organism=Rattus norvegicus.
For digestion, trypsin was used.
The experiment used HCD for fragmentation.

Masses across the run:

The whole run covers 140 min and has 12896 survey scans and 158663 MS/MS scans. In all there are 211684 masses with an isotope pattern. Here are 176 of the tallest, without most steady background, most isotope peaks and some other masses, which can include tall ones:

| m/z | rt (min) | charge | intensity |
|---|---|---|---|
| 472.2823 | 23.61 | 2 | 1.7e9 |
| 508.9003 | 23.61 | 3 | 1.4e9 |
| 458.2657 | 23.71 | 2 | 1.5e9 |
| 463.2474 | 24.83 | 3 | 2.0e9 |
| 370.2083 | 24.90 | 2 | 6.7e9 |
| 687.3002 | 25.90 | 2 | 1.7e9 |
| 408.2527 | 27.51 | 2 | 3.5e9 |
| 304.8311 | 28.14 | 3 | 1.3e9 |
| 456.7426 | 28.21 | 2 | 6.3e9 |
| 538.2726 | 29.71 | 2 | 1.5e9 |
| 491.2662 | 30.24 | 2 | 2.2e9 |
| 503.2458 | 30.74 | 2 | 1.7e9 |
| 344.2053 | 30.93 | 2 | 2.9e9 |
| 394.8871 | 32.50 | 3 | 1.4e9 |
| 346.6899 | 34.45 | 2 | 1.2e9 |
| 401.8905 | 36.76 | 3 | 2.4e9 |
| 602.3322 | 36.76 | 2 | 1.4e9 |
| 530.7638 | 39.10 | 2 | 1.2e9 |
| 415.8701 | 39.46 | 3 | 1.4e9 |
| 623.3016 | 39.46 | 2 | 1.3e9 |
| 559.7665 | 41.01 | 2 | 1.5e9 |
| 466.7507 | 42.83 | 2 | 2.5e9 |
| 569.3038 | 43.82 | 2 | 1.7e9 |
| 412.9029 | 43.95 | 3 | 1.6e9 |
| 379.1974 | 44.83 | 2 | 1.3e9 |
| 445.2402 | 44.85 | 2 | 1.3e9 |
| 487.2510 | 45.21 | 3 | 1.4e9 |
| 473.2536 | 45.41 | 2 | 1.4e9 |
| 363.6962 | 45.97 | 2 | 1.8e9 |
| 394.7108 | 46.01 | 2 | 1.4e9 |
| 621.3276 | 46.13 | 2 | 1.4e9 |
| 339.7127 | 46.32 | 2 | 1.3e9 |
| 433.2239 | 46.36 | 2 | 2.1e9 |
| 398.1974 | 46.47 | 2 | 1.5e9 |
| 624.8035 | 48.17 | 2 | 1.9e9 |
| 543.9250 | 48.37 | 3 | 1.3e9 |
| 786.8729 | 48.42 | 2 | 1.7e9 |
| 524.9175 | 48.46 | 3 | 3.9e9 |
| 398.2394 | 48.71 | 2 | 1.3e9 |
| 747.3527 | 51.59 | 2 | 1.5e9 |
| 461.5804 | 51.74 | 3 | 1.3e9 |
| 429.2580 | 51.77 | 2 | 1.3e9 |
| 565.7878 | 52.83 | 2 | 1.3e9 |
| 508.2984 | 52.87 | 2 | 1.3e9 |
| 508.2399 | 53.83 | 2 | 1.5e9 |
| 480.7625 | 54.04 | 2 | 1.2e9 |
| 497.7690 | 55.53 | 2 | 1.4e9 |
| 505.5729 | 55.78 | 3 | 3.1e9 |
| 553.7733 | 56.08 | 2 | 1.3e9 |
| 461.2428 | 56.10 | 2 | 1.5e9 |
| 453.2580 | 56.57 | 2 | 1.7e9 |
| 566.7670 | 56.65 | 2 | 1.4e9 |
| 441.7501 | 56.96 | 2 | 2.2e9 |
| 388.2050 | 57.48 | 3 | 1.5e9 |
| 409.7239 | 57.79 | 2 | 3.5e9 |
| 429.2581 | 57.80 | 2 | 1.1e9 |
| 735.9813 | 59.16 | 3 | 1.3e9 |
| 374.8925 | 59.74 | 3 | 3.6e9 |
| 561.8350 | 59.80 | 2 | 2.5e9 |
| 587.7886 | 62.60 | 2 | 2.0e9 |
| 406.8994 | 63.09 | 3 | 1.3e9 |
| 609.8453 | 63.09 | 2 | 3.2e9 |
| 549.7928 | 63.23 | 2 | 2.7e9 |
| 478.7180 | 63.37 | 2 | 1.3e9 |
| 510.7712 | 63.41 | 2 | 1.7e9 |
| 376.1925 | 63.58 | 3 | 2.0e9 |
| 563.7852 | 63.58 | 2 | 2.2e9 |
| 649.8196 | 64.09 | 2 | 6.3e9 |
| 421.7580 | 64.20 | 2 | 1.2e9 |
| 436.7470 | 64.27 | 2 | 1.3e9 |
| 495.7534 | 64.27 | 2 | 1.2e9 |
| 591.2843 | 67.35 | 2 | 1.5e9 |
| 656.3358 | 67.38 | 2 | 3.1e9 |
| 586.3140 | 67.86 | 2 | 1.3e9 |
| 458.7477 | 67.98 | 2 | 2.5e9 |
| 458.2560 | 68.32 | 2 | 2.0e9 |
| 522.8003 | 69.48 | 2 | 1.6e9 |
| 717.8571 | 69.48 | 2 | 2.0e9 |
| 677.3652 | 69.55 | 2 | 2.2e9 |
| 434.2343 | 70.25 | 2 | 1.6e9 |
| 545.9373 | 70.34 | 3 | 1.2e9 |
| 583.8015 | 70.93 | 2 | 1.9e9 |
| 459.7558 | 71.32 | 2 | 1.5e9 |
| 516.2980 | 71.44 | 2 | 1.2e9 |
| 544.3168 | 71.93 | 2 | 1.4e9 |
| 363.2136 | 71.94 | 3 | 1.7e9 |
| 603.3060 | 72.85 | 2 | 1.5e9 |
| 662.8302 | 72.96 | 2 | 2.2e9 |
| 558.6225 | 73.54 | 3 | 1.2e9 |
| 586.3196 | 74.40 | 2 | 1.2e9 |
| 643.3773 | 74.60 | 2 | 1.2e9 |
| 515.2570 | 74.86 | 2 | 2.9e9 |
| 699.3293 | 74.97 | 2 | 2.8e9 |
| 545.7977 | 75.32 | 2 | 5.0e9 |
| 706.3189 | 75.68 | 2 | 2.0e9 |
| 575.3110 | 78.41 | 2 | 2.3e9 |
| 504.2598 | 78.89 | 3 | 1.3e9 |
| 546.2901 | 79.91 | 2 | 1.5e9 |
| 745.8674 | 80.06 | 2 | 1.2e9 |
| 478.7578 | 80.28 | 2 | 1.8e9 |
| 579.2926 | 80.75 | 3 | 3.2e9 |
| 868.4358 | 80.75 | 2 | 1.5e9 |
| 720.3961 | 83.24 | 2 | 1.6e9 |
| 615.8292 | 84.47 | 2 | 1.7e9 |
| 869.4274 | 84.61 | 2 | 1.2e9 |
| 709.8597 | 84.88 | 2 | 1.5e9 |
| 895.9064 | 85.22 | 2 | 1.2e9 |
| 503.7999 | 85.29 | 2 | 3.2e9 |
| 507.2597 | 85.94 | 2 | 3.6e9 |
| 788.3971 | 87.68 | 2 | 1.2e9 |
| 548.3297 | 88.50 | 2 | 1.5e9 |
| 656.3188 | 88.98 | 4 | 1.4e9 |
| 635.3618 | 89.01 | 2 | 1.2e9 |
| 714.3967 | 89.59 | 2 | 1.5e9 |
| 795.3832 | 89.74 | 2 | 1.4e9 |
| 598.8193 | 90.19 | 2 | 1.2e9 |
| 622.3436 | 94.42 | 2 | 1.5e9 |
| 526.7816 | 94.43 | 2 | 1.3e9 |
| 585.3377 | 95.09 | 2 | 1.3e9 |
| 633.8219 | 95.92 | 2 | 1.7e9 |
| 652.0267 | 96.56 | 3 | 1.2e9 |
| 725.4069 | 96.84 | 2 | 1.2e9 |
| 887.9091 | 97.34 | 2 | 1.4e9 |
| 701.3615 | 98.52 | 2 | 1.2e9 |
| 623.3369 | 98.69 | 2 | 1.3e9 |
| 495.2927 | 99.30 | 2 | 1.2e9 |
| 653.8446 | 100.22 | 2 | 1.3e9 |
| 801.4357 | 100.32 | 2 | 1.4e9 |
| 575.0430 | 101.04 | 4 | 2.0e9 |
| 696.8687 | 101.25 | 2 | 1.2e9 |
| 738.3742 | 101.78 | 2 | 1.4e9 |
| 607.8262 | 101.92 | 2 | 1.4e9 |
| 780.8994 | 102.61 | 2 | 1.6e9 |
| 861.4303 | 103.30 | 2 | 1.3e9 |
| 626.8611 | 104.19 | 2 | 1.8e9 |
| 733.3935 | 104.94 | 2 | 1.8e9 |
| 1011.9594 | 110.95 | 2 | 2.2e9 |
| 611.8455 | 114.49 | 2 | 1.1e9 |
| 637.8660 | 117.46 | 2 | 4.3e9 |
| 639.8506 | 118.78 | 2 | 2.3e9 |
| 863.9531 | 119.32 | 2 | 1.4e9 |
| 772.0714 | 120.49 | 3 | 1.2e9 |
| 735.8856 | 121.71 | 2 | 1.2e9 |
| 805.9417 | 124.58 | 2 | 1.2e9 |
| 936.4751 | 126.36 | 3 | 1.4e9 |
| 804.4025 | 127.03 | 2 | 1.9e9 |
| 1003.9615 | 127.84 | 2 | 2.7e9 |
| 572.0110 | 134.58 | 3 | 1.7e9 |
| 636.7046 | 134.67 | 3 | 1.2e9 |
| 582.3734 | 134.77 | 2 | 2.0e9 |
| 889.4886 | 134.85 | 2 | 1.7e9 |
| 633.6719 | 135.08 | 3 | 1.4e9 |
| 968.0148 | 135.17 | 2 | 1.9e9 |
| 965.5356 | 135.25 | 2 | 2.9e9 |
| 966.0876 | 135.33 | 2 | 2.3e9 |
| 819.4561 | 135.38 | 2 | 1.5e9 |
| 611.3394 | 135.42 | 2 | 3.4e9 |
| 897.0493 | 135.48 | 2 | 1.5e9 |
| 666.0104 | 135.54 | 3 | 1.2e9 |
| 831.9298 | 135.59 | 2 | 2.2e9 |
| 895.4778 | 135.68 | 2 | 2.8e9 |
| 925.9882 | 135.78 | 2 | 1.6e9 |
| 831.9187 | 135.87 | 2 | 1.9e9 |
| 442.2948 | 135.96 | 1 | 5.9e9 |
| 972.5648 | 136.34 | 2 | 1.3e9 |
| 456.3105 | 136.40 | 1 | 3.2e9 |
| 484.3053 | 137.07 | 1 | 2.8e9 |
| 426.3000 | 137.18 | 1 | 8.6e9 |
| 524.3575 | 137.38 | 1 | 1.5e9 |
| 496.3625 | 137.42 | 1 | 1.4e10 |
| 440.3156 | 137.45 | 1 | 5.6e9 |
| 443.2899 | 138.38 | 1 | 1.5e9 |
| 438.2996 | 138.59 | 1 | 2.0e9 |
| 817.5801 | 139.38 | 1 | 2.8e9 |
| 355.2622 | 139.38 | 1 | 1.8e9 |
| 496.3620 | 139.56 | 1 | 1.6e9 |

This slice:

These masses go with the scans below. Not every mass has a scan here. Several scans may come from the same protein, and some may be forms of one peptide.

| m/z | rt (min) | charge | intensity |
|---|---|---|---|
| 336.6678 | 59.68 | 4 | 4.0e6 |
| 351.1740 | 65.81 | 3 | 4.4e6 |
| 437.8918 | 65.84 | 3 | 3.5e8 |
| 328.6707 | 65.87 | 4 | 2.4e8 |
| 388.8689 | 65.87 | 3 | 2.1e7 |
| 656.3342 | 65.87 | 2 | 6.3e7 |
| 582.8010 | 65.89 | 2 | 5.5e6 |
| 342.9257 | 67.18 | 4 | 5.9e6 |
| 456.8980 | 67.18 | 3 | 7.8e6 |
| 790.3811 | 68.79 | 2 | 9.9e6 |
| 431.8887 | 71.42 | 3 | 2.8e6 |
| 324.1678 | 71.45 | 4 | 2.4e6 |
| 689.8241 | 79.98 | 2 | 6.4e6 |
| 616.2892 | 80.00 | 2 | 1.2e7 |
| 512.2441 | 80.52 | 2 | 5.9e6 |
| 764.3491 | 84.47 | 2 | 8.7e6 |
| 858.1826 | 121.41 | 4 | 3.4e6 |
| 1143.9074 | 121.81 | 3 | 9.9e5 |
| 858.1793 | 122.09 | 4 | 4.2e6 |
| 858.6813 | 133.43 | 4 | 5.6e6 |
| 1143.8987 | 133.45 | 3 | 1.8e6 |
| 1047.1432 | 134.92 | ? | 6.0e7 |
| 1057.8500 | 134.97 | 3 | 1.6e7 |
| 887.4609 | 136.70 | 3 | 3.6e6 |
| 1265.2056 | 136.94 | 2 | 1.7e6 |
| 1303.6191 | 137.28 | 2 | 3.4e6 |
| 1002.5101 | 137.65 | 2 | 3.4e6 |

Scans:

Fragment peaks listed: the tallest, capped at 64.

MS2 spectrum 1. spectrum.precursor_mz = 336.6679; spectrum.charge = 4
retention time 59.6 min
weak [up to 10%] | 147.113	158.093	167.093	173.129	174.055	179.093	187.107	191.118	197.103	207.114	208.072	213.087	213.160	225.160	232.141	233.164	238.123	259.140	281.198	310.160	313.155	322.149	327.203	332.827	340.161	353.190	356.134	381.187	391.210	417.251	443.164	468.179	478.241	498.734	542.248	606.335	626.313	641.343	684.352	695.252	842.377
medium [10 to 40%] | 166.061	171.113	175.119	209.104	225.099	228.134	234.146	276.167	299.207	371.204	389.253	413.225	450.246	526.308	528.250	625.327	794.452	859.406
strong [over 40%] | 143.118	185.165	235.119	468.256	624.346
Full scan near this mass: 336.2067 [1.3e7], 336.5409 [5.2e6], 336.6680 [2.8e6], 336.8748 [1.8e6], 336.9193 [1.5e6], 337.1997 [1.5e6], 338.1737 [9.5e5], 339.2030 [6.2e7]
Ion assignments: 175.119 [y1+], 276.167 [y2+], 389.253 [y3+], 526.308 [y4+], 859.406 [y6+], 641.343 [y5+], 542.248 [y8++], 842.377 [y6-NH3+], 498.734 [y7++], 233.164 [a2+], 158.093 [y1-NH3+], 332.827 [y7+++], 259.140 [y2-NH3+]
Proposed peptide: FLSHW[+31.9898]DHITR (strong, 90%)

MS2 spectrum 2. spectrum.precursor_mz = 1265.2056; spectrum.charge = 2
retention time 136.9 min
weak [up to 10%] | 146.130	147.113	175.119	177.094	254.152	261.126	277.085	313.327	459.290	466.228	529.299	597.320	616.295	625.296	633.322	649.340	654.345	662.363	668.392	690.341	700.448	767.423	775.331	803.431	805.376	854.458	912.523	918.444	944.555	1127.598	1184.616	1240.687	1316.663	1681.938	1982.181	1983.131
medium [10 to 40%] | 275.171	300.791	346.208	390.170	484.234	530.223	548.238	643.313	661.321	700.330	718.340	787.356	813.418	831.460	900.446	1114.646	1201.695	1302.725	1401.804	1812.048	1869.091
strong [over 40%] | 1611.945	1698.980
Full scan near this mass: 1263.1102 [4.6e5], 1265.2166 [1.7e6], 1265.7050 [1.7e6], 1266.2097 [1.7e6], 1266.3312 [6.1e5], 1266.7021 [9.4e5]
Ion assignments: 1698.980 [y17+], 1611.945 [y16+], 1869.091 [y19+], 1302.725 [y13+], 390.170 [internal LM[+15.9949]E], 718.340 [b7+], 831.460 [y8+], 813.418 [b8-H2O+], 1401.804 [y14+], 643.313 [b6-H2O+], 700.330 [b7-H2O+], 661.321 [b6+], 548.238 [b5+], 346.208 [y4+], 1812.048 [y18+], 530.223 [b5-H2O+], 1201.695 [y12+], 1114.646 [y11+], 275.171 [y3+], 900.446 [b9-H2O+], 767.423 [b8-CH4SO+], 1982.181 [y20+], 277.085 [internal M[+15.9949]E], 654.345 [b7-CH4SO+], 633.322 [a6+], 918.444 [b9+], 597.320 [b6-CH4SO+], 254.152 [b3-H2O+], 1681.938 [y17-NH3+], 944.555 [y9+], 261.126 [internal LM[+15.9949]], 147.113 [y1+], 854.458 [b9-CH4SO+], 459.290 [y5+]
Proposed peptide: GTLM[+15.9949]ELGISPIVTSGLIMQLLAGAK (very strong, 99%)

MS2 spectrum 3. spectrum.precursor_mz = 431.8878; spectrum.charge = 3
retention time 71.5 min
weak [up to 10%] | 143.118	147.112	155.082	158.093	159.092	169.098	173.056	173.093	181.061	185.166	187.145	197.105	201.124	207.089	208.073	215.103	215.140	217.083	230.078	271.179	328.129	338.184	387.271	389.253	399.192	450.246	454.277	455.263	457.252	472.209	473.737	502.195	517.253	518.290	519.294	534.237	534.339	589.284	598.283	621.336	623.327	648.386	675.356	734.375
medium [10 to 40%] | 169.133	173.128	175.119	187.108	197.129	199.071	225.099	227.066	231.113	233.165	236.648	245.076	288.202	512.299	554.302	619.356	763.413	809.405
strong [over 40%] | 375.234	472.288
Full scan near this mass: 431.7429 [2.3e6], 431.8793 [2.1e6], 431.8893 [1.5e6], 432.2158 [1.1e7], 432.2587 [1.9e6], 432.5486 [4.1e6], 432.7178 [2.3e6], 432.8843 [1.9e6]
Relative to scan 1, this peptide measures about 50.00 Da lighter. Recurring here: that scan's y1+ and y3+. Moved by the same mass, divided by the ion's charge: scan 1's y6+ to 809.405, y7++ to 473.737, y8++ to 517.253.
Ion assignments: 175.119 [y1+], 809.405 [y6+], 233.165 [a2+], 473.737 [y7++], 623.327 [y5+], 158.093 [y1-NH3+], 389.253 [y3+], 159.092 [W immonium], 517.253 [y8++]
Proposed peptide: FLSHWD[-18.0106]HITR (strong, 85%)

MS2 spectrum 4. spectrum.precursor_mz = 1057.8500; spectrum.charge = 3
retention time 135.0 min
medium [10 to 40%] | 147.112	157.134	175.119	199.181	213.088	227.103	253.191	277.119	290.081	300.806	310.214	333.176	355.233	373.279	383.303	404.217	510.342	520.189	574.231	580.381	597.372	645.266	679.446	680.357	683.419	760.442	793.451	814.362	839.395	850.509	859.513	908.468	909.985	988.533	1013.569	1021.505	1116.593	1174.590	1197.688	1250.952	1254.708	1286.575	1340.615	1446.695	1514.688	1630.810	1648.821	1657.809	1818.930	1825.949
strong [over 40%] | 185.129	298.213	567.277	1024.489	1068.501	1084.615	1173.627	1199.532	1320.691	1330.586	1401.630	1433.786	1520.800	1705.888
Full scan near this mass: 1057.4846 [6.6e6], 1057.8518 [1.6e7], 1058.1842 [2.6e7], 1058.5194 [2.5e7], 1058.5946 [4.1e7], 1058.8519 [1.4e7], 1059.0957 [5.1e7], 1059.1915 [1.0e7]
Ion assignments: 1401.630 [y12+], 1199.532 [y10+], 1330.586 [y11+], 1068.501 [y9+], 567.277 [y5+], 1084.615 [b11+], 404.217 [y4+], 1197.688 [b12+], 680.357 [y6+], 679.446 [b7+], 333.176 [y3+], 147.112 [y1+], 793.451 [y7+], 908.468 [y8+], 1013.569 [b10+], 355.233 [internal VIAA], 1514.688 [y13+], 1254.708 [b13+], 1657.809 [b17+], 310.214 [internal PVI], 580.381 [b6+], 850.509 [b9+], 520.189 [internal MC[+57.0215]DI]
Proposed peptide: KPVIAAVNGYALGGGC[+57.0215]ELAMMC[+57.0215]DIIYAGEK (very strong, 99%)
Probable second peptide in the scan: LALIGQSLFGQEVYSHLLK (2+), giving 185.129 [b2+], 298.213 [b3+], 373.279 [y3+], 510.342 [y4+], 597.372 [y5+], 1173.627 [y10+], 1320.691 [y11+], 1520.800 [y13+], 1705.888 [y15+]

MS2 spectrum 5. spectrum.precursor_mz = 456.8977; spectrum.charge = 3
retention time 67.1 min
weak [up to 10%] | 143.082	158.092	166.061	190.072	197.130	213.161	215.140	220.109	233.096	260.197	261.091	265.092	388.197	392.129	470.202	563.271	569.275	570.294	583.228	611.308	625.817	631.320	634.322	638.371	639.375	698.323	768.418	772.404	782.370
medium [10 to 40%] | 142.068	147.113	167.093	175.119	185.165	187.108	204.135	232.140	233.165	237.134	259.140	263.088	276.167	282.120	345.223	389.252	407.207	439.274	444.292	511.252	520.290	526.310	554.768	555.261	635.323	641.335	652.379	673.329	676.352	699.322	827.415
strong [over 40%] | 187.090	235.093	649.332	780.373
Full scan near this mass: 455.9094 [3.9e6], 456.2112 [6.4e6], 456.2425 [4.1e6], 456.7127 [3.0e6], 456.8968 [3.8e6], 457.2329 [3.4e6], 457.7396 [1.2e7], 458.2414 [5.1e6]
Against scan 1, this peptide measures about 25.03 Da heavier. Recurring here: that scan's y1+, y2+, y3+, y4+ and y5+. Shifted by that mass, divided by the ion's charge: that scan's y7++ to 511.252, y8++ to 554.768.
Ion assignments: 175.119 [y1+], 827.415 [y6+], 233.165 [a2+], 526.310 [y4+], 554.768 [y8++], 276.167 [y2+], 641.335 [y5+], 259.140 [y2-NH3+], 389.252 [y3+], 511.252 [y7++], 158.092 [y1-NH3+], 611.308 [y9++], 583.228 [internal SH[+57.0215]WD]
Proposed peptide: FLSH[+57.0215]WDHITR (strong, 90%)

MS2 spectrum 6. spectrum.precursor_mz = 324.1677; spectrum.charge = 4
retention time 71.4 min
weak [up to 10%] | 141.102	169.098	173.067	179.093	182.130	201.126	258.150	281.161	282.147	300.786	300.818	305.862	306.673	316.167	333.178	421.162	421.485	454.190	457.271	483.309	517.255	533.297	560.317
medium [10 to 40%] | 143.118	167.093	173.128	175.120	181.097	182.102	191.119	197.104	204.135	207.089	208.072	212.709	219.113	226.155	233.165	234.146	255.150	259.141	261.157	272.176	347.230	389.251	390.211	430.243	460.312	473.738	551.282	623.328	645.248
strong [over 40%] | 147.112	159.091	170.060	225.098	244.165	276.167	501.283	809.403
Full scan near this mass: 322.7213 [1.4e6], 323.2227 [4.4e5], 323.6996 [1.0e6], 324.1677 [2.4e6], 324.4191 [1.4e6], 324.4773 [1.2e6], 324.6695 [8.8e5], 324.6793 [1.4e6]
Same neutral mass as scan 3, in a different charge state and at about the same time. Recurring here: that scan's y1+, y3+, y5+, y6+, y7++ and y8++.
Ion assignments: 159.091 [W immonium], 809.403 [y6+], 276.167 [y2+], 175.120 [y1+], 623.328 [y5+], 389.251 [y3+], 259.141 [y2-NH3+], 233.165 [a2+], 261.157 [b2+], 473.738 [y7++], 517.255 [y8++], 421.162 [internal HWD[-18.0106]]
Proposed peptide: FLSHWD[-18.0106]HITR (strong, 85%)

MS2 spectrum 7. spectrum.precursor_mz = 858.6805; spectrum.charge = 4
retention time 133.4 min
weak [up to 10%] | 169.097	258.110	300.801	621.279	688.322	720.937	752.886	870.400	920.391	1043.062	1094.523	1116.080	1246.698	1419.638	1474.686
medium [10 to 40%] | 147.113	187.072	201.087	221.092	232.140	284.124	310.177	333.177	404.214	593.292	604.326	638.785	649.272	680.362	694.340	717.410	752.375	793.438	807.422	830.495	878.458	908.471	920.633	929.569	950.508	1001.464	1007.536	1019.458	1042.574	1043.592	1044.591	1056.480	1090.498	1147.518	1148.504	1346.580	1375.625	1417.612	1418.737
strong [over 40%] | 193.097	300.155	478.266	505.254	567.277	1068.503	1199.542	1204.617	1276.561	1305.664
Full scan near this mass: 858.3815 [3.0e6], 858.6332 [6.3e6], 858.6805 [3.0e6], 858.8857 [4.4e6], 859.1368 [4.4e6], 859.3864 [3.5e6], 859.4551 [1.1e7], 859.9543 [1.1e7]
Ion assignments: 567.277 [y5+], 1199.542 [y10+], 1068.503 [y9+], 680.362 [y6+], 908.471 [y8+], 950.508 [b19++], 404.214 [y4+], 333.177 [y3+], 1346.580 [y11+], 1417.612 [y12+], 147.113 [y1+], 793.438 [y7+], 1042.574 [b21++], 920.633 [b9+], 258.110 [internal AGE], 1116.080 [b22++]
Proposed peptide: IKKPVIAAVN[+0.9840]GYALGGGC[+57.0215]ELAM[+15.9949]MC[+57.0215]DIIYAGEK as its M+2 isotope (strong, 90%)

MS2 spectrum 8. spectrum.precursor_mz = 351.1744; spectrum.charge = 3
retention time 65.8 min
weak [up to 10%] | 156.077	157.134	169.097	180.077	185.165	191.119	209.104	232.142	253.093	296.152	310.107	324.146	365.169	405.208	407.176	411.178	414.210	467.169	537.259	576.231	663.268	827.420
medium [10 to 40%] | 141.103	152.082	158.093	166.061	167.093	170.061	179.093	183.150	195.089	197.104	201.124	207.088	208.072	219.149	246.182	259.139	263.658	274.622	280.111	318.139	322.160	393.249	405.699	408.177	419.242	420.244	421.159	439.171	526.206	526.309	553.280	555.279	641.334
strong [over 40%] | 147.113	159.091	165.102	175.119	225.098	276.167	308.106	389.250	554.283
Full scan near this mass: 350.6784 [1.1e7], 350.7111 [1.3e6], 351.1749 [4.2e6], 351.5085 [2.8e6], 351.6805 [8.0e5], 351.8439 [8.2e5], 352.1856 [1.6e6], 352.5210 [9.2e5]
Relative to scan 5, this peptide measures about 317.17 Da lighter. Recurring here: scan 5's y1+, y2+, y3+, y4+, y5+ and y6+.
Ion assignments: 276.167 [y2+], 389.250 [y3+], 225.098 [b2+], 175.119 [y1+], 159.091 [W immonium], 526.309 [y4+], 197.104 [a2+], 641.334 [y5+], 405.699 [y6-NH3++], 263.658 [y4++], 259.139 [y2-NH3+], 439.171 [internal HWD], 526.206 [b4+], 158.093 [y1-NH3+], 207.088 [b2-H2O+], 324.146 [internal HW], 411.178 [b3+], 253.093 [internal DH], 296.152 [internal HW-CO], 663.268 [b5+], 576.231 [internal HWDH], 405.208 [y6-H2O++], 414.210 [y6++], 827.420 [y6+]
Proposed peptide: SHWDHITR (very strong, 99%)

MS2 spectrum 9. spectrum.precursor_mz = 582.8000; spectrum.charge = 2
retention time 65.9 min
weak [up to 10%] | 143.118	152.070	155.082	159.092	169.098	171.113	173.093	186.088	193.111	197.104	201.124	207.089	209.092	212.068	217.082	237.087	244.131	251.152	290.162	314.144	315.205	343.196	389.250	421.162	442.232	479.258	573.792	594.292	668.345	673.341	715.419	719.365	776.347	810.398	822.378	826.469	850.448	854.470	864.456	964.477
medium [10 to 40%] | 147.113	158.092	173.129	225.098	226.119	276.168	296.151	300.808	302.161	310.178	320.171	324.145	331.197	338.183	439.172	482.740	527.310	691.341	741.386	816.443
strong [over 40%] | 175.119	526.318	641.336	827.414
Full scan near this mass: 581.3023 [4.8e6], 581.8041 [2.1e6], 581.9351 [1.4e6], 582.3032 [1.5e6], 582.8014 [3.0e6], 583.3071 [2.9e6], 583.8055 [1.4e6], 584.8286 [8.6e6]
Relative to scan 8, this peptide measures about 113.08 Da heavier. Recurring here: that scan's y1+, y2+, y3+, y5+ and y6+. Shifted by that mass: that scan's b2+ to 338.183 (b3+ here), b5+ to 776.347 (b6+ here).
Ion assignments: 827.414 [y6+], 641.336 [y5+], 175.119 [y1+], 482.740 [y7++], 338.183 [b3+], 225.098 [internal SH], 320.171 [b3-H2O+], 158.092 [y1-NH3+], 296.151 [internal HW-CO], 439.172 [internal HWD], 276.168 [y2+], 324.145 [internal HW], 173.129 [a2+], 389.250 [y3+], 201.124 [b2+], 776.347 [b6+], 810.398 [y6-NH3+], 207.089 [internal SH-H2O], 964.477 [y7+], 251.152 [internal HI], 197.104 [internal SH-CO], 159.092 [W immonium], 573.792 [prec-H2O++]
Proposed peptide: LSHWDHITR (very strong, 99%)

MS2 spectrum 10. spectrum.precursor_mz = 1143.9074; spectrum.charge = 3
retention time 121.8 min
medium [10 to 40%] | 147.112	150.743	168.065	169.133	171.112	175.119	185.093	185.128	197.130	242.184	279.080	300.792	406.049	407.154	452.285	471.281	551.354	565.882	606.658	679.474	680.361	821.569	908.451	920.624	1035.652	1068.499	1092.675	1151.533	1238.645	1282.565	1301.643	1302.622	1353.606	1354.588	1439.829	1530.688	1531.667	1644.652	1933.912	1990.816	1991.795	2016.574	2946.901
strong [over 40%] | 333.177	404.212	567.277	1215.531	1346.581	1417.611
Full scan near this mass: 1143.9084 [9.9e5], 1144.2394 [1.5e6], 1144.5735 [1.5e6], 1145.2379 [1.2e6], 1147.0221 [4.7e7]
Relative to scan 4, the neutral mass is about 258.17 Da heavier. The peaks in common include that scan's y1+, y3+, y4+, y5+, y6+ and y9+.
Ion assignments: 567.277 [y5+], 1346.581 [y11+], 1417.611 [y12+], 404.212 [y4+], 333.177 [y3+], 1215.531 [y10+], 1068.499 [y9+], 680.361 [y6+], 1353.606 [y12-CH4SO+], 920.624 [b9+], 1035.652 [b10+], 147.112 [y1+], 1990.816 [y18+], 821.569 [b8+], 1530.688 [y13+], 169.133 [internal PV-CO], 679.474 [b6+], 551.354 [internal PVIAAV], 1151.533 [y10-CH4SO+], 1092.675 [b11+], 242.184 [b2+], 407.154 [internal N[+0.9840]GYA], 279.080 [internal MM[+15.9949]], 185.128 [internal IA], 452.285 [internal PVIAA], 197.130 [internal PV], 171.112 [internal AV]
Proposed peptide: IKKPVIAAVN[+0.9840]GYALGGGC[+57.0215]ELAMM[+15.9949]C[+57.0215]DIIYAGEK (strong, 85%)

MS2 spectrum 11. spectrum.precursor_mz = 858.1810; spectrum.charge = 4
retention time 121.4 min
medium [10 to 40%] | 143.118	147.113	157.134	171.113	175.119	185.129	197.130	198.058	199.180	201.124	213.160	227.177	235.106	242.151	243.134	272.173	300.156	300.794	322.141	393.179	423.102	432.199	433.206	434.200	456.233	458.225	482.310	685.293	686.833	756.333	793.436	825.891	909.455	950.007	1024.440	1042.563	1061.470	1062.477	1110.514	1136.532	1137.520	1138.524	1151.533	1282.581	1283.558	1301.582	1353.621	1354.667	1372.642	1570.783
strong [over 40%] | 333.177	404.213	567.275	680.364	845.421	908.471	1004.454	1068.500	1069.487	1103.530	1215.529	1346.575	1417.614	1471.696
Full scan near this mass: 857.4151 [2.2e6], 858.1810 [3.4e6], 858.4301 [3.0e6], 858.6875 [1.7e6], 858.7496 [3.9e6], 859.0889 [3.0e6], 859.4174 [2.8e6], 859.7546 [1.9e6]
Same neutral mass as scan 10, at another charge and at about the same time. The peaks in common include scan 10's y3+, y4+, y5+, y6+, y9+, y10+, y11+ and y12+.
Ion assignments: 567.275 [y5+], 1068.500 [y9+], 404.213 [y4+], 680.364 [y6+], 1346.575 [y11+], 1215.529 [y10+], 1417.614 [y12+], 908.471 [y8+], 333.177 [y3+], 147.113 [y1+], 1282.581 [y11-CH4SO+], 242.151 [internal AAV], 1042.563 [b21++], 1353.621 [y12-CH4SO+], 1151.533 [y10-CH4SO+], 423.102 [internal M[+15.9949]C[+57.0215]D]
Proposed peptide: IKKPVIAAVN[+0.9840]GYALGGGC[+57.0215]ELAMM[+15.9949]C[+57.0215]DIIYAGEK (moderate, 70%); alternatively IKKPVIAAVNGYALGGGC[+57.0215]ELAMM[+15.9949]C[+57.0215]DIIYAGEK as its M+1 isotope (very weak, 20%)
The extra dalton could be deamidation or an isotope peak.

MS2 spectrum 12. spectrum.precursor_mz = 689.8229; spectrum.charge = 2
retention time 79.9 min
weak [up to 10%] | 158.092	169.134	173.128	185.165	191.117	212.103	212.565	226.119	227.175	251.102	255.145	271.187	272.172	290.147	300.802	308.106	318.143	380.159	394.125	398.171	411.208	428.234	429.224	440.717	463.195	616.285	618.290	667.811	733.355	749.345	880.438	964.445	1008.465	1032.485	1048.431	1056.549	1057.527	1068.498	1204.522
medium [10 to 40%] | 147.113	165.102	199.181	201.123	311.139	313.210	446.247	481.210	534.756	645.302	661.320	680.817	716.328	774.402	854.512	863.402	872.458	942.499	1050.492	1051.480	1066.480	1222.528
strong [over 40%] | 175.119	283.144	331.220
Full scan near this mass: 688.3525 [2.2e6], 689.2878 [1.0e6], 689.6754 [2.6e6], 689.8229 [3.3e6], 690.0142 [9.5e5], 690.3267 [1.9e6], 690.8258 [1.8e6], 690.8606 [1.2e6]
Ion assignments: 283.144 [a2+], 331.220 [y2+], 175.119 [y1+], 311.139 [b2+], 1051.480 [y9-NH3+], 716.328 [y6-NH3+], 446.247 [y3+], 481.210 [b4-H2O+], 534.756 [y9++], 863.402 [y7-NH3+], 313.210 [y2-H2O+], 680.817 [prec-H2O++], 645.302 [y5-NH3+], 1050.492 [y9-H2O+], 398.171 [b3+], 428.234 [y3-H2O+], 964.445 [y8-NH3+], 1048.431 [b9+], 1068.498 [y9+], 251.102 [internal YS], 429.224 [y3-NH3+], 380.159 [b3-H2O+], 440.717 [y7++], 616.285 [y10++], 733.355 [y6+], 158.092 [y1-NH3+], 1204.522 [b10+]
Proposed peptide: FYSTFATDDRR (very strong, 99%)

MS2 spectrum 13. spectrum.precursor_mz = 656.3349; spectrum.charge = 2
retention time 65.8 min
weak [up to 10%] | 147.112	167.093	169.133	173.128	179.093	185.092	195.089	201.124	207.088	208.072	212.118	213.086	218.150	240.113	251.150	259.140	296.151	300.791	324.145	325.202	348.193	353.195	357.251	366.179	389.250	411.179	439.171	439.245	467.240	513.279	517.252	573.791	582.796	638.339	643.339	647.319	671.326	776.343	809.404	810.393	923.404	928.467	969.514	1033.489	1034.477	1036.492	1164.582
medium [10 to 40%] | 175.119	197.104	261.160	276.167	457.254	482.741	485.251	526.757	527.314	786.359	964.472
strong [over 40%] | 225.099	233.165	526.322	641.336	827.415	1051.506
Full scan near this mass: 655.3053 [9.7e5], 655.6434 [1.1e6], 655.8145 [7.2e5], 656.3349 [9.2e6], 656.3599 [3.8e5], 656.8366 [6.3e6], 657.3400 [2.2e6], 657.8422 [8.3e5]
Compared with scan 5, this peptide measures about 57.02 Da lighter. The peaks in common include scan 5's y1+, y2+, y3+, y5+ and y6+. Moved by the same mass, divided by the ion's charge: scan 5's y7++ to 482.741, y9++ to 582.796.
Ion assignments: 827.415 [y6+], 1051.506 [y8+], 233.165 [a2+], 641.336 [y5+], 225.099 [internal SH], 175.119 [y1+], 482.741 [y7++], 964.472 [y7+], 276.167 [y2+], 261.160 [b2+], 197.104 [internal SH-CO], 457.254 [a4+], 786.359 [b6+], 485.251 [b4+], 389.250 [y3+], 643.339 [a5+], 411.179 [internal SHW], 467.240 [b4-H2O+], 1033.489 [y8-H2O+], 582.796 [y9++], 1034.477 [y8-NH3+], 207.088 [internal SH-H2O], 439.171 [internal HWD], 324.145 [internal HW], 647.319 [prec-H2O++], 671.326 [b5+], 201.124 [internal LS], 517.252 [y8-H2O++], 923.404 [b7+], 296.151 [internal HW-CO], 366.179 [internal DHI], 809.404 [y6-H2O+], 1036.492 [b8+], 348.193 [b3+], 251.150 [internal HI], 573.791 [y9-H2O++], 810.393 [y6-NH3+], 173.128 [internal LS-CO], 259.140 [y2-NH3+], 1164.582 [y9+]
Proposed peptide: FLSHWDHITR (very strong, 99%)

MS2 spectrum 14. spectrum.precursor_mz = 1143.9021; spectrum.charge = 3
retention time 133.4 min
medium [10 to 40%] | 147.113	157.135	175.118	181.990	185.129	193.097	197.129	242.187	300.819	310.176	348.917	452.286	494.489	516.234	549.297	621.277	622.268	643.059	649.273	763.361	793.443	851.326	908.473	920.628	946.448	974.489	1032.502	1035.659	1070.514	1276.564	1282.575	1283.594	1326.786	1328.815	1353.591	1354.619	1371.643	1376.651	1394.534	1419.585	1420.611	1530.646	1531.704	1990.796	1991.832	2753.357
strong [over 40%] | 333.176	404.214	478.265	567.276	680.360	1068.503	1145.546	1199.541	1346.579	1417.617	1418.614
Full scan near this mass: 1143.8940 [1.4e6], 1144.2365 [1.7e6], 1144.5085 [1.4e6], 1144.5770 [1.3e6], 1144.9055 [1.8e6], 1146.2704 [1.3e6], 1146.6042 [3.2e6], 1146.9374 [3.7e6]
The same precursor as scan 10, but 12 min later. A modification may sit on another residue here, which would move the fragments between the two sites. Shared peaks include that scan's y1+, y3+, y4+, y5+, y6+, y9+, y11+ and y12+.
Ion assignments: 567.276 [y5+], 404.214 [y4+], 1346.579 [y11+], 1418.614 [y12+ 13C], 1199.541 [y10+], 1068.503 [y9+], 333.176 [y3+], 680.360 [y6+], 1417.617 [y12+], 920.628 [b9+], 1035.659 [b10+], 1326.786 [b13+], 242.187 [b2+], 197.129 [internal PV], 147.113 [y1+], 1282.575 [y11-CH4SO+], 452.286 [internal PVIAA], 793.443 [y7+], 908.473 [y8+], 157.135 [internal IA-CO], 185.129 [internal IA]
Proposed peptide: IKKPVIAAVN[+0.9840]GYALGGGC[+57.0215]ELAM[+15.9949]MC[+57.0215]DIIYAGEK (strong, 90%)

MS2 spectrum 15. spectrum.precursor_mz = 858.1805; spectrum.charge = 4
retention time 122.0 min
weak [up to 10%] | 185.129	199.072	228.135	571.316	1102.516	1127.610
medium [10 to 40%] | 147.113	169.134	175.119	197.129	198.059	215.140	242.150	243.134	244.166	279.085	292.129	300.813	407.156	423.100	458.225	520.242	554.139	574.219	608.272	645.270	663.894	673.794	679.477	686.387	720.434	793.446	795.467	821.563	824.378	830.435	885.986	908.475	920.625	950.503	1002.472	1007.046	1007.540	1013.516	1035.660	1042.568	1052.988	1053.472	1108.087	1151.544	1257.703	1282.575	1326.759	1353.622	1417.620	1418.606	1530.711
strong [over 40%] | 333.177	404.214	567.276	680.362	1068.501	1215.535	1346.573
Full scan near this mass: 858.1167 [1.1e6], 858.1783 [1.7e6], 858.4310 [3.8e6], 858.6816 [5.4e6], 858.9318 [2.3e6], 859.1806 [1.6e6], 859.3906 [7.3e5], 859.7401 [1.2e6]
The same neutral mass as scan 10, in a different charge state and at about the same time. The peaks in common include that scan's y4+, y5+, y6+, y9+, y10+, y11+, y12+ and y13+.
Ion assignments: 567.276 [y5+], 1068.501 [y9+], 680.362 [y6+], 1215.535 [y10+], 404.214 [y4+], 333.177 [y3+], 1346.573 [y11+], 908.475 [y8+], 1417.620 [y12+], 1042.568 [b21++], 950.503 [b19++], 793.446 [y7+], 1151.544 [y10-CH4SO+], 147.113 [y1+], 1282.575 [y11-CH4SO+], 920.625 [b9+], 821.563 [b8+], 197.129 [internal PV], 1007.540 [b20++ 13C], 1353.622 [y12-CH4SO+], 215.140 [internal EL-CO], 279.085 [internal MM[+15.9949]], 1035.660 [b10+], 673.794 [y11++], 407.156 [internal N[+0.9840]GYA], 608.272 [y10++], 663.894 [b13++], 423.100 [internal M[+15.9949]C[+57.0215]D], 720.434 [b14++], 243.134 [internal EL], 292.129 [internal GYA], 554.139 [internal MM[+15.9949]C[+57.0215]D], 885.986 [b18++], 242.150 [internal AAV], 1007.046 [b20++], 169.134 [internal PV-CO], 1108.087 [b22++], 1530.711 [y13+], 228.135 [internal LGG], 185.129 [internal IA]
Proposed peptide: IKKPVIAAVN[+0.9840]GYALGGGC[+57.0215]ELAMM[+15.9949]C[+57.0215]DIIYAGEK (very strong, 98%)

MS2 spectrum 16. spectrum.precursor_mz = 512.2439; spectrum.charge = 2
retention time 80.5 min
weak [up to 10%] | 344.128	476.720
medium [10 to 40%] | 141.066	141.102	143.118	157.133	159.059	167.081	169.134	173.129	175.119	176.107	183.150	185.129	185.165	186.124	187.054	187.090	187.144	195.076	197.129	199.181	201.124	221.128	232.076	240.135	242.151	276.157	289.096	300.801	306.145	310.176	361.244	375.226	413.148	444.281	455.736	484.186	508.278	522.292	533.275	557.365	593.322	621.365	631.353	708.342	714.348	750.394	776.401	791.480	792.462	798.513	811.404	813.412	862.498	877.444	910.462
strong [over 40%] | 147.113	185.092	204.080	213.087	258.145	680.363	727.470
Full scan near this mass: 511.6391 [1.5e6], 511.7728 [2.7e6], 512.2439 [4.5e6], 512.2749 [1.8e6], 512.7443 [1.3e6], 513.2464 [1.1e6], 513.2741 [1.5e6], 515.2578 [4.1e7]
Ion assignments: 213.087 [b2+], 680.363 [y6+], 147.113 [y1+], 185.092 [a2+], 258.145 [y2-H2O+], 195.076 [b2-H2O+], 276.157 [y2+], 306.145 [internal SAF], 522.292 [y4+], 375.226 [y3+], 484.186 [b5-H2O+], 811.404 [y7+], 413.148 [b4-H2O+], 344.128 [b3+]
Proposed peptide: [+26.0157]-EGMSAFVEK (strong, 85%)

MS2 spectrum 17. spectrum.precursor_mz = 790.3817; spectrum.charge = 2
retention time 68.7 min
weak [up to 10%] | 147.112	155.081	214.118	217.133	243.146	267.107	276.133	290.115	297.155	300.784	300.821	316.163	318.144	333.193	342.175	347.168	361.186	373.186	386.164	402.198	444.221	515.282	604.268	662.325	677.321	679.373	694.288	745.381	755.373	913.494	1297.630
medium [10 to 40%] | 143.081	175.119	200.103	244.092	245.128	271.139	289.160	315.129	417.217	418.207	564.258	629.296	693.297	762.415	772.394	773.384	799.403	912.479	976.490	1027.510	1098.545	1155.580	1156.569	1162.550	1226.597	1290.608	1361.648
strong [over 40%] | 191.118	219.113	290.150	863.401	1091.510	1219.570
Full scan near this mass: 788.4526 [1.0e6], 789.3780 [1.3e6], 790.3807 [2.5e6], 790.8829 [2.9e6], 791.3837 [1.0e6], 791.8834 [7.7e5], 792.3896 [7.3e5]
Ion assignments: 219.113 [b2+], 290.150 [b3+], 191.118 [a2+], 1219.570 [y10+], 863.401 [y6+], 1091.510 [y8+], 693.297 [y5+], 799.403 [y6-CH4SO+], 1290.608 [y11+], 976.490 [y7+], 1027.510 [y8-CH4SO+], 564.258 [y4+], 175.119 [y1+], 200.103 [internal AAG], 418.207 [b5+], 315.129 [internal AGAD], 1162.550 [y9+], 271.139 [internal AAGA], 1098.545 [y9-CH4SO+], 629.296 [y5-CH4SO+], 1361.648 [y12+], 417.217 [y3+], 289.160 [y2+], 244.092 [internal GAD], 143.081 [internal AA], 361.186 [b4+], 347.168 [internal FAAG], 604.268 [b7+], 333.193 [a4+]
Proposed peptide: AFAAGADIK[+42.0106]EM[+15.9949]QNR (strong, 90%)

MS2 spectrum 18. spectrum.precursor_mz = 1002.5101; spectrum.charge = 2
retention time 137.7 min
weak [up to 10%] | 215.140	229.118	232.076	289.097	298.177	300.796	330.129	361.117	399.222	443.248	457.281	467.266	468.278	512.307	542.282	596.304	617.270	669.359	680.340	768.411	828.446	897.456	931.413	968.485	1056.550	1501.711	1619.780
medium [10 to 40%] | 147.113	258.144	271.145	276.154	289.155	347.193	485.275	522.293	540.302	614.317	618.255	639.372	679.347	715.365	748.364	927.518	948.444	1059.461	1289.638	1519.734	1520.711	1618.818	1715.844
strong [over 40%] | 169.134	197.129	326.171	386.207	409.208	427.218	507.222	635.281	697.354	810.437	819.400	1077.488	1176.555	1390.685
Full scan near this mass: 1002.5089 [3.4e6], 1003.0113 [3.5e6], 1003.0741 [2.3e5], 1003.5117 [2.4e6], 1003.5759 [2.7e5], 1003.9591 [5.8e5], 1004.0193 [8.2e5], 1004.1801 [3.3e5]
Ion assignments: 326.171 [internal PVE], 1176.555 [y10+], 1077.488 [y9+], 507.222 [y4+], 169.134 [internal PV-CO], 697.354 [b6-H2O+], 197.129 [internal PV], 810.437 [b7-H2O+], 386.207 [b3+], 635.281 [y5+], 819.400 [y7+], 427.218 [internal PVET], 1390.685 [y12+], 748.364 [y6+], 1519.734 [y13+], 948.444 [y8+], 1289.638 [y11+], 715.365 [b6+], 485.275 [b4+], 614.317 [b5+], 618.255 [y5-NH3+], 347.193 [y3+], 927.518 [b8+], 540.302 [internal PVETL], 289.155 [b2+], 1715.844 [y15+], 147.113 [y1+], 271.145 [b2-H2O+], 639.372 [internal PVETLV], 276.154 [y2+], 258.144 [y2-H2O+], 617.270 [y5-H2O+], 1501.711 [y13-H2O+], 596.304 [b5-H2O+], 828.446 [b7+], 361.117 [internal C[+57.0215]AE], 931.413 [y8-NH3+], 467.266 [b4-H2O+], 457.281 [a4+], 443.248 [internal VETL], 215.140 [internal TL], 289.097 [internal QC[+57.0215]], 330.129 [internal EEA], 229.118 [internal VE], 232.076 [internal C[+57.0215]A], 1056.550 [b9+]
Proposed peptide: [+27.9949]-IFPVETLVEEAIQC[+57.0215]AEK (strong, 85%)

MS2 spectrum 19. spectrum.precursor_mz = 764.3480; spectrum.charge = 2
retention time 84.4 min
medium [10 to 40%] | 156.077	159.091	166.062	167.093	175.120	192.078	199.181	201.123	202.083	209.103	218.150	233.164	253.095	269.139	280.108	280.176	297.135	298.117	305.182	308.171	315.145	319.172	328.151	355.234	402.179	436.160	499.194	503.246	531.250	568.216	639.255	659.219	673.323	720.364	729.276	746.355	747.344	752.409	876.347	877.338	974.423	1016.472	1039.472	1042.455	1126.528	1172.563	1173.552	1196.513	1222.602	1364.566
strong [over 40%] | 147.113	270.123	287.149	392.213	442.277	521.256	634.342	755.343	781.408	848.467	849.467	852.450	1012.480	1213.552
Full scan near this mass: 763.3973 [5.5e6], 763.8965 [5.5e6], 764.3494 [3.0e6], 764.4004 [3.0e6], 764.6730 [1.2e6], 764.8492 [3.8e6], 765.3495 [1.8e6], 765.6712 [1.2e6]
Ion assignments: 1213.552 [y11+], 287.149 [a2+], 781.408 [y7+], 852.450 [y8+], 392.213 [y4+], 634.342 [y6+], 521.256 [y5+], 755.343 [prec-H2O++], 1012.480 [y9+], 147.113 [y1+], 298.117 [b2-NH3+], 218.150 [y2+], 159.091 [W immonium], 1126.528 [y10+], 297.135 [b2-H2O+], 305.182 [y3+], 659.219 [b5-NH3+], 876.347 [b7-H2O+], 499.194 [b4-NH3+], 315.145 [b2+], 202.083 [internal SN], 877.338 [b7-NH3+], 402.179 [b3+], 503.246 [y5-H2O+], 1364.566 [b12-NH3+], 201.123 [y2-NH3+], 729.276 [b6-H2O+], 1196.513 [y11-NH3+]
Proposed peptide: QWSNC[+57.0215]AFLESSAK (very strong, 99%)

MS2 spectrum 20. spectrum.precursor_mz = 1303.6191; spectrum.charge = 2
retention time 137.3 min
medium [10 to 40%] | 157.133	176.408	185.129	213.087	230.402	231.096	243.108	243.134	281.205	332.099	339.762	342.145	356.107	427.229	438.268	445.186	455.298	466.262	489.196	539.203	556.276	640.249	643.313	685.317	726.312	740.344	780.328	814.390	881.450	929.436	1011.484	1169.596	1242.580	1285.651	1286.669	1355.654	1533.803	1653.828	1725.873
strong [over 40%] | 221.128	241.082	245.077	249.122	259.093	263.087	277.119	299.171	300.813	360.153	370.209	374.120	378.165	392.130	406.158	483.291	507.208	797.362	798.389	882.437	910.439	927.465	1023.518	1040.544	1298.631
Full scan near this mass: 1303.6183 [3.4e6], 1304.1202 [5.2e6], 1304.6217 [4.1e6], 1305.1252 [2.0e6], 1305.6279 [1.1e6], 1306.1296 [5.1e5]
Ion assignments: 249.122 [internal TF], 277.119 [internal FE], 370.209 [b4+], 378.165 [internal ETF], 299.171 [b3+], 245.077 [y2-H2O+], 259.093 [internal EE], 910.439 [b9-NH3+], 263.087 [y2+], 221.128 [internal TF-CO], 1040.544 [b10+], 927.465 [b9+], 483.291 [b5+], 507.208 [internal ETFE], 392.130 [y3+], 360.153 [internal ETF-H2O], 374.120 [y3-H2O+], 241.082 [internal EE-H2O], 1298.631 [b12+], 406.158 [internal FEE], 797.362 [b8-NH3+], 1023.518 [b10-NH3+], 213.087 [internal ET-H2O], 640.249 [y5+], 185.129 [b2+], 243.134 [internal IE], 1169.596 [b11+], 814.390 [b8+], 445.186 [internal LC[+57.0215]NG], 539.203 [y4+], 1653.828 [b15+], 243.108 [internal NQ], 427.229 [internal LNQA], 466.262 [b5-NH3+], 455.298 [a5+], 643.313 [b6+], 740.344 [b7-NH3+], 231.096 [internal ET], 157.133 [a2+]
Proposed peptide: ALNALC[+57.0215]NGLIEELNQALETFEED (very strong, 99%)

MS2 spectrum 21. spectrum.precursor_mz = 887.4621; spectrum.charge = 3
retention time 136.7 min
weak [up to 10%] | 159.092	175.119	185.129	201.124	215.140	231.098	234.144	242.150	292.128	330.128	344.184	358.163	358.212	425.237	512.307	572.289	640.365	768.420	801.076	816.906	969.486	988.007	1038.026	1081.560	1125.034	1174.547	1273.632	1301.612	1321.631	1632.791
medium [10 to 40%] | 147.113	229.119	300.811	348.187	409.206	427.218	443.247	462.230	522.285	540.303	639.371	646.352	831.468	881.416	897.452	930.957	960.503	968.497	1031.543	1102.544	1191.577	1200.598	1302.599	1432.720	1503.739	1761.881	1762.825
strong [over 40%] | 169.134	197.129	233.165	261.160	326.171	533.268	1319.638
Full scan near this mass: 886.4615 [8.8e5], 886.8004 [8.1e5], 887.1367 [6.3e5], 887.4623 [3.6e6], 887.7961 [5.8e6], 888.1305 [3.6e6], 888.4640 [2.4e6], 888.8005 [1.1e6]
Ion assignments: 169.134 [internal PV-CO], 233.165 [a2+], 326.171 [internal PVE], 197.129 [internal PV], 533.268 [y5+], 261.160 [b2+], 1319.638 [y11+], 427.218 [internal PVET], 1191.577 [y10+], 540.303 [internal PVETL], 462.230 [y4+], 930.957 [y16++], 639.371 [internal PVETLV], 646.352 [y6+], 831.468 [y7+], 1432.720 [y12+], 1200.598 [y21++], 881.416 [y15++], 1302.599 [y11-NH3+], 1102.544 [y19++], 1031.543 [y9+], 348.187 [y3+], 960.503 [y8+], 229.119 [internal VE], 443.247 [internal VETL], 147.113 [y1+], 1038.026 [y18++], 215.140 [internal TL], 1632.791 [y14+], 234.144 [y2+], 358.163 [internal VEE], 344.184 [internal ETL], 1174.547 [y10-NH3+], 185.129 [internal AI], 358.212 [b3+], 231.098 [internal ET], 201.124 [internal VE-CO], 816.906 [y14++], 1301.612 [y11-H2O+], 242.150 [internal IQ], 330.128 [internal EEA]
Proposed peptide: IFPVETLVEEAIQC[+57.0215]AEK[+57.0215]IANNSK (strong, 90%)

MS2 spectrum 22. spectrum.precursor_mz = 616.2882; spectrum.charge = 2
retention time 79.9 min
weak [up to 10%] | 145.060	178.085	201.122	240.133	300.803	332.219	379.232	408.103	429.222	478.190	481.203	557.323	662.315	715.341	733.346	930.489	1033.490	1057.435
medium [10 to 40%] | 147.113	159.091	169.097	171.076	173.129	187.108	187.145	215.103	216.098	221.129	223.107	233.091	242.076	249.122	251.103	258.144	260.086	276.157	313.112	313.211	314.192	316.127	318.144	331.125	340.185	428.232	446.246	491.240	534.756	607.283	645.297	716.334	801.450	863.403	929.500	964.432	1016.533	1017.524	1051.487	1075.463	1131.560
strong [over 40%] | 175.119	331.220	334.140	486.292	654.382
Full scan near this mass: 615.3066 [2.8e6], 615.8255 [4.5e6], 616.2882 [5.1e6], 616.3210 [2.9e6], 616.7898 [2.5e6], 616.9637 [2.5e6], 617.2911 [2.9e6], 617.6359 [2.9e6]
Compared with scan 12, the neutral mass is about 147.07 Da lighter. The two peak together, so the shorter may have broken off the longer in the ion source. Shared peaks include that scan's y1+, y2+, y3+ and y9++. Moved by the same mass: that scan's b3+ to 251.103 (b2+ here).
Ion assignments: 331.220 [y2+], 175.119 [y1+], 334.140 [b3-H2O+], 223.107 [a2+], 716.334 [y6-NH3+], 607.283 [prec-H2O++], 233.091 [b2-H2O+], 221.129 [internal TF-CO], 251.103 [b2+], 446.246 [y3+], 863.403 [y7-NH3+], 313.211 [y2-H2O+], 645.297 [y5-NH3+], 534.756 [y9++], 491.240 [y8++], 1051.487 [y9-NH3+], 428.232 [y3-H2O+], 314.192 [y2-NH3+], 249.122 [internal TF], 662.315 [y5+], 481.203 [b4-H2O+], 429.222 [y3-NH3+], 715.341 [y6-H2O+]
Proposed peptide: YSTFATDDRR (very strong, 99%)

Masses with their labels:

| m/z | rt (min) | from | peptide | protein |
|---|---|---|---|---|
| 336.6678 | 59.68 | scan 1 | FLSHW[+31.9898]DHITR | Echs1 |
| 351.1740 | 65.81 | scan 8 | SHWDHITR | Echs1 |
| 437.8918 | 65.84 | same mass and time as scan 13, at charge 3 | FLSHWDHITR | Echs1 |
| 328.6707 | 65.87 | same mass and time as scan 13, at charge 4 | FLSHWDHITR | Echs1 |
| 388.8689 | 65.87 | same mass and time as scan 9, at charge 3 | LSHWDHITR | Echs1 |
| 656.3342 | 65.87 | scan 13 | FLSHWDHITR | Echs1 |
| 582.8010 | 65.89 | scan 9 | LSHWDHITR | Echs1 |
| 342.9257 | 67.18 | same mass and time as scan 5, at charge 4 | FLSH[+57.0215]WDHITR | Echs1 |
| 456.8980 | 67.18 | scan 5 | FLSH[+57.0215]WDHITR | Echs1 |
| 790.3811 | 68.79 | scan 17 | AFAAGADIK[+42.0106]EM[+15.9949]QNR | Echs1 |
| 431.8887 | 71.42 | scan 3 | FLSHWD[-18.0106]HITR | Echs1 |
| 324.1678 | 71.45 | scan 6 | FLSHWD[-18.0106]HITR | Echs1 |
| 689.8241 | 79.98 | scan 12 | FYSTFATDDRR | Echs1 |
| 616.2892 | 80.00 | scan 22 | YSTFATDDRR | Echs1 |
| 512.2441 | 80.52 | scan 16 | [+26.0157]-EGMSAFVEK | Echs1 |
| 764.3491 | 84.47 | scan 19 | QWSNC[+57.0215]AFLESSAK | Rap1b |
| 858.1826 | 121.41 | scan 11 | IKKPVIAAVN[+0.9840]GYALGGGC[+57.0215]ELAMM[+15.9949]C[+57.0215]DIIYAGEK (uncertain) | Echs1 |
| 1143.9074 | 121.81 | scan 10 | IKKPVIAAVN[+0.9840]GYALGGGC[+57.0215]ELAMM[+15.9949]C[+57.0215]DIIYAGEK | Echs1 |
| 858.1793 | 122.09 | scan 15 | IKKPVIAAVN[+0.9840]GYALGGGC[+57.0215]ELAMM[+15.9949]C[+57.0215]DIIYAGEK | Echs1 |
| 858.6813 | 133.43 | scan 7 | IKKPVIAAVN[+0.9840]GYALGGGC[+57.0215]ELAM[+15.9949]MC[+57.0215]DIIYAGEK as its M+2 isotope | Echs1 |
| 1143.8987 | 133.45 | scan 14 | IKKPVIAAVN[+0.9840]GYALGGGC[+57.0215]ELAM[+15.9949]MC[+57.0215]DIIYAGEK | Echs1 |
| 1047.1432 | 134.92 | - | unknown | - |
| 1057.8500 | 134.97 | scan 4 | KPVIAAVNGYALGGGC[+57.0215]ELAMMC[+57.0215]DIIYAGEK | Echs1 |
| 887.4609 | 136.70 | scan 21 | IFPVETLVEEAIQC[+57.0215]AEK[+57.0215]IANNSK | Echs1 |
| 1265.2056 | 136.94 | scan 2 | GTLM[+15.9949]ELGISPIVTSGLIMQLLAGAK | Sec61a1 |
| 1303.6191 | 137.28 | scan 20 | ALNALC[+57.0215]NGLIEELNQALETFEED | Echs1 |
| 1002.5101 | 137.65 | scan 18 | [+27.9949]-IFPVETLVEEAIQC[+57.0215]AEK | Echs1 |

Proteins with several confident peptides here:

- Scans 1, 3, 4, 5, 6, 7, 8, 9, 10, 11, 12, 13, 14, 15, 16, 17, 18, 20, 21 and 22: 12 peptides of Enoyl-CoA hydratase, mitochondrial (Echs1, P14604). These scans cover residues 57-79, 93-106, 116-157, 212-234 and 263-282 of its 290 residues.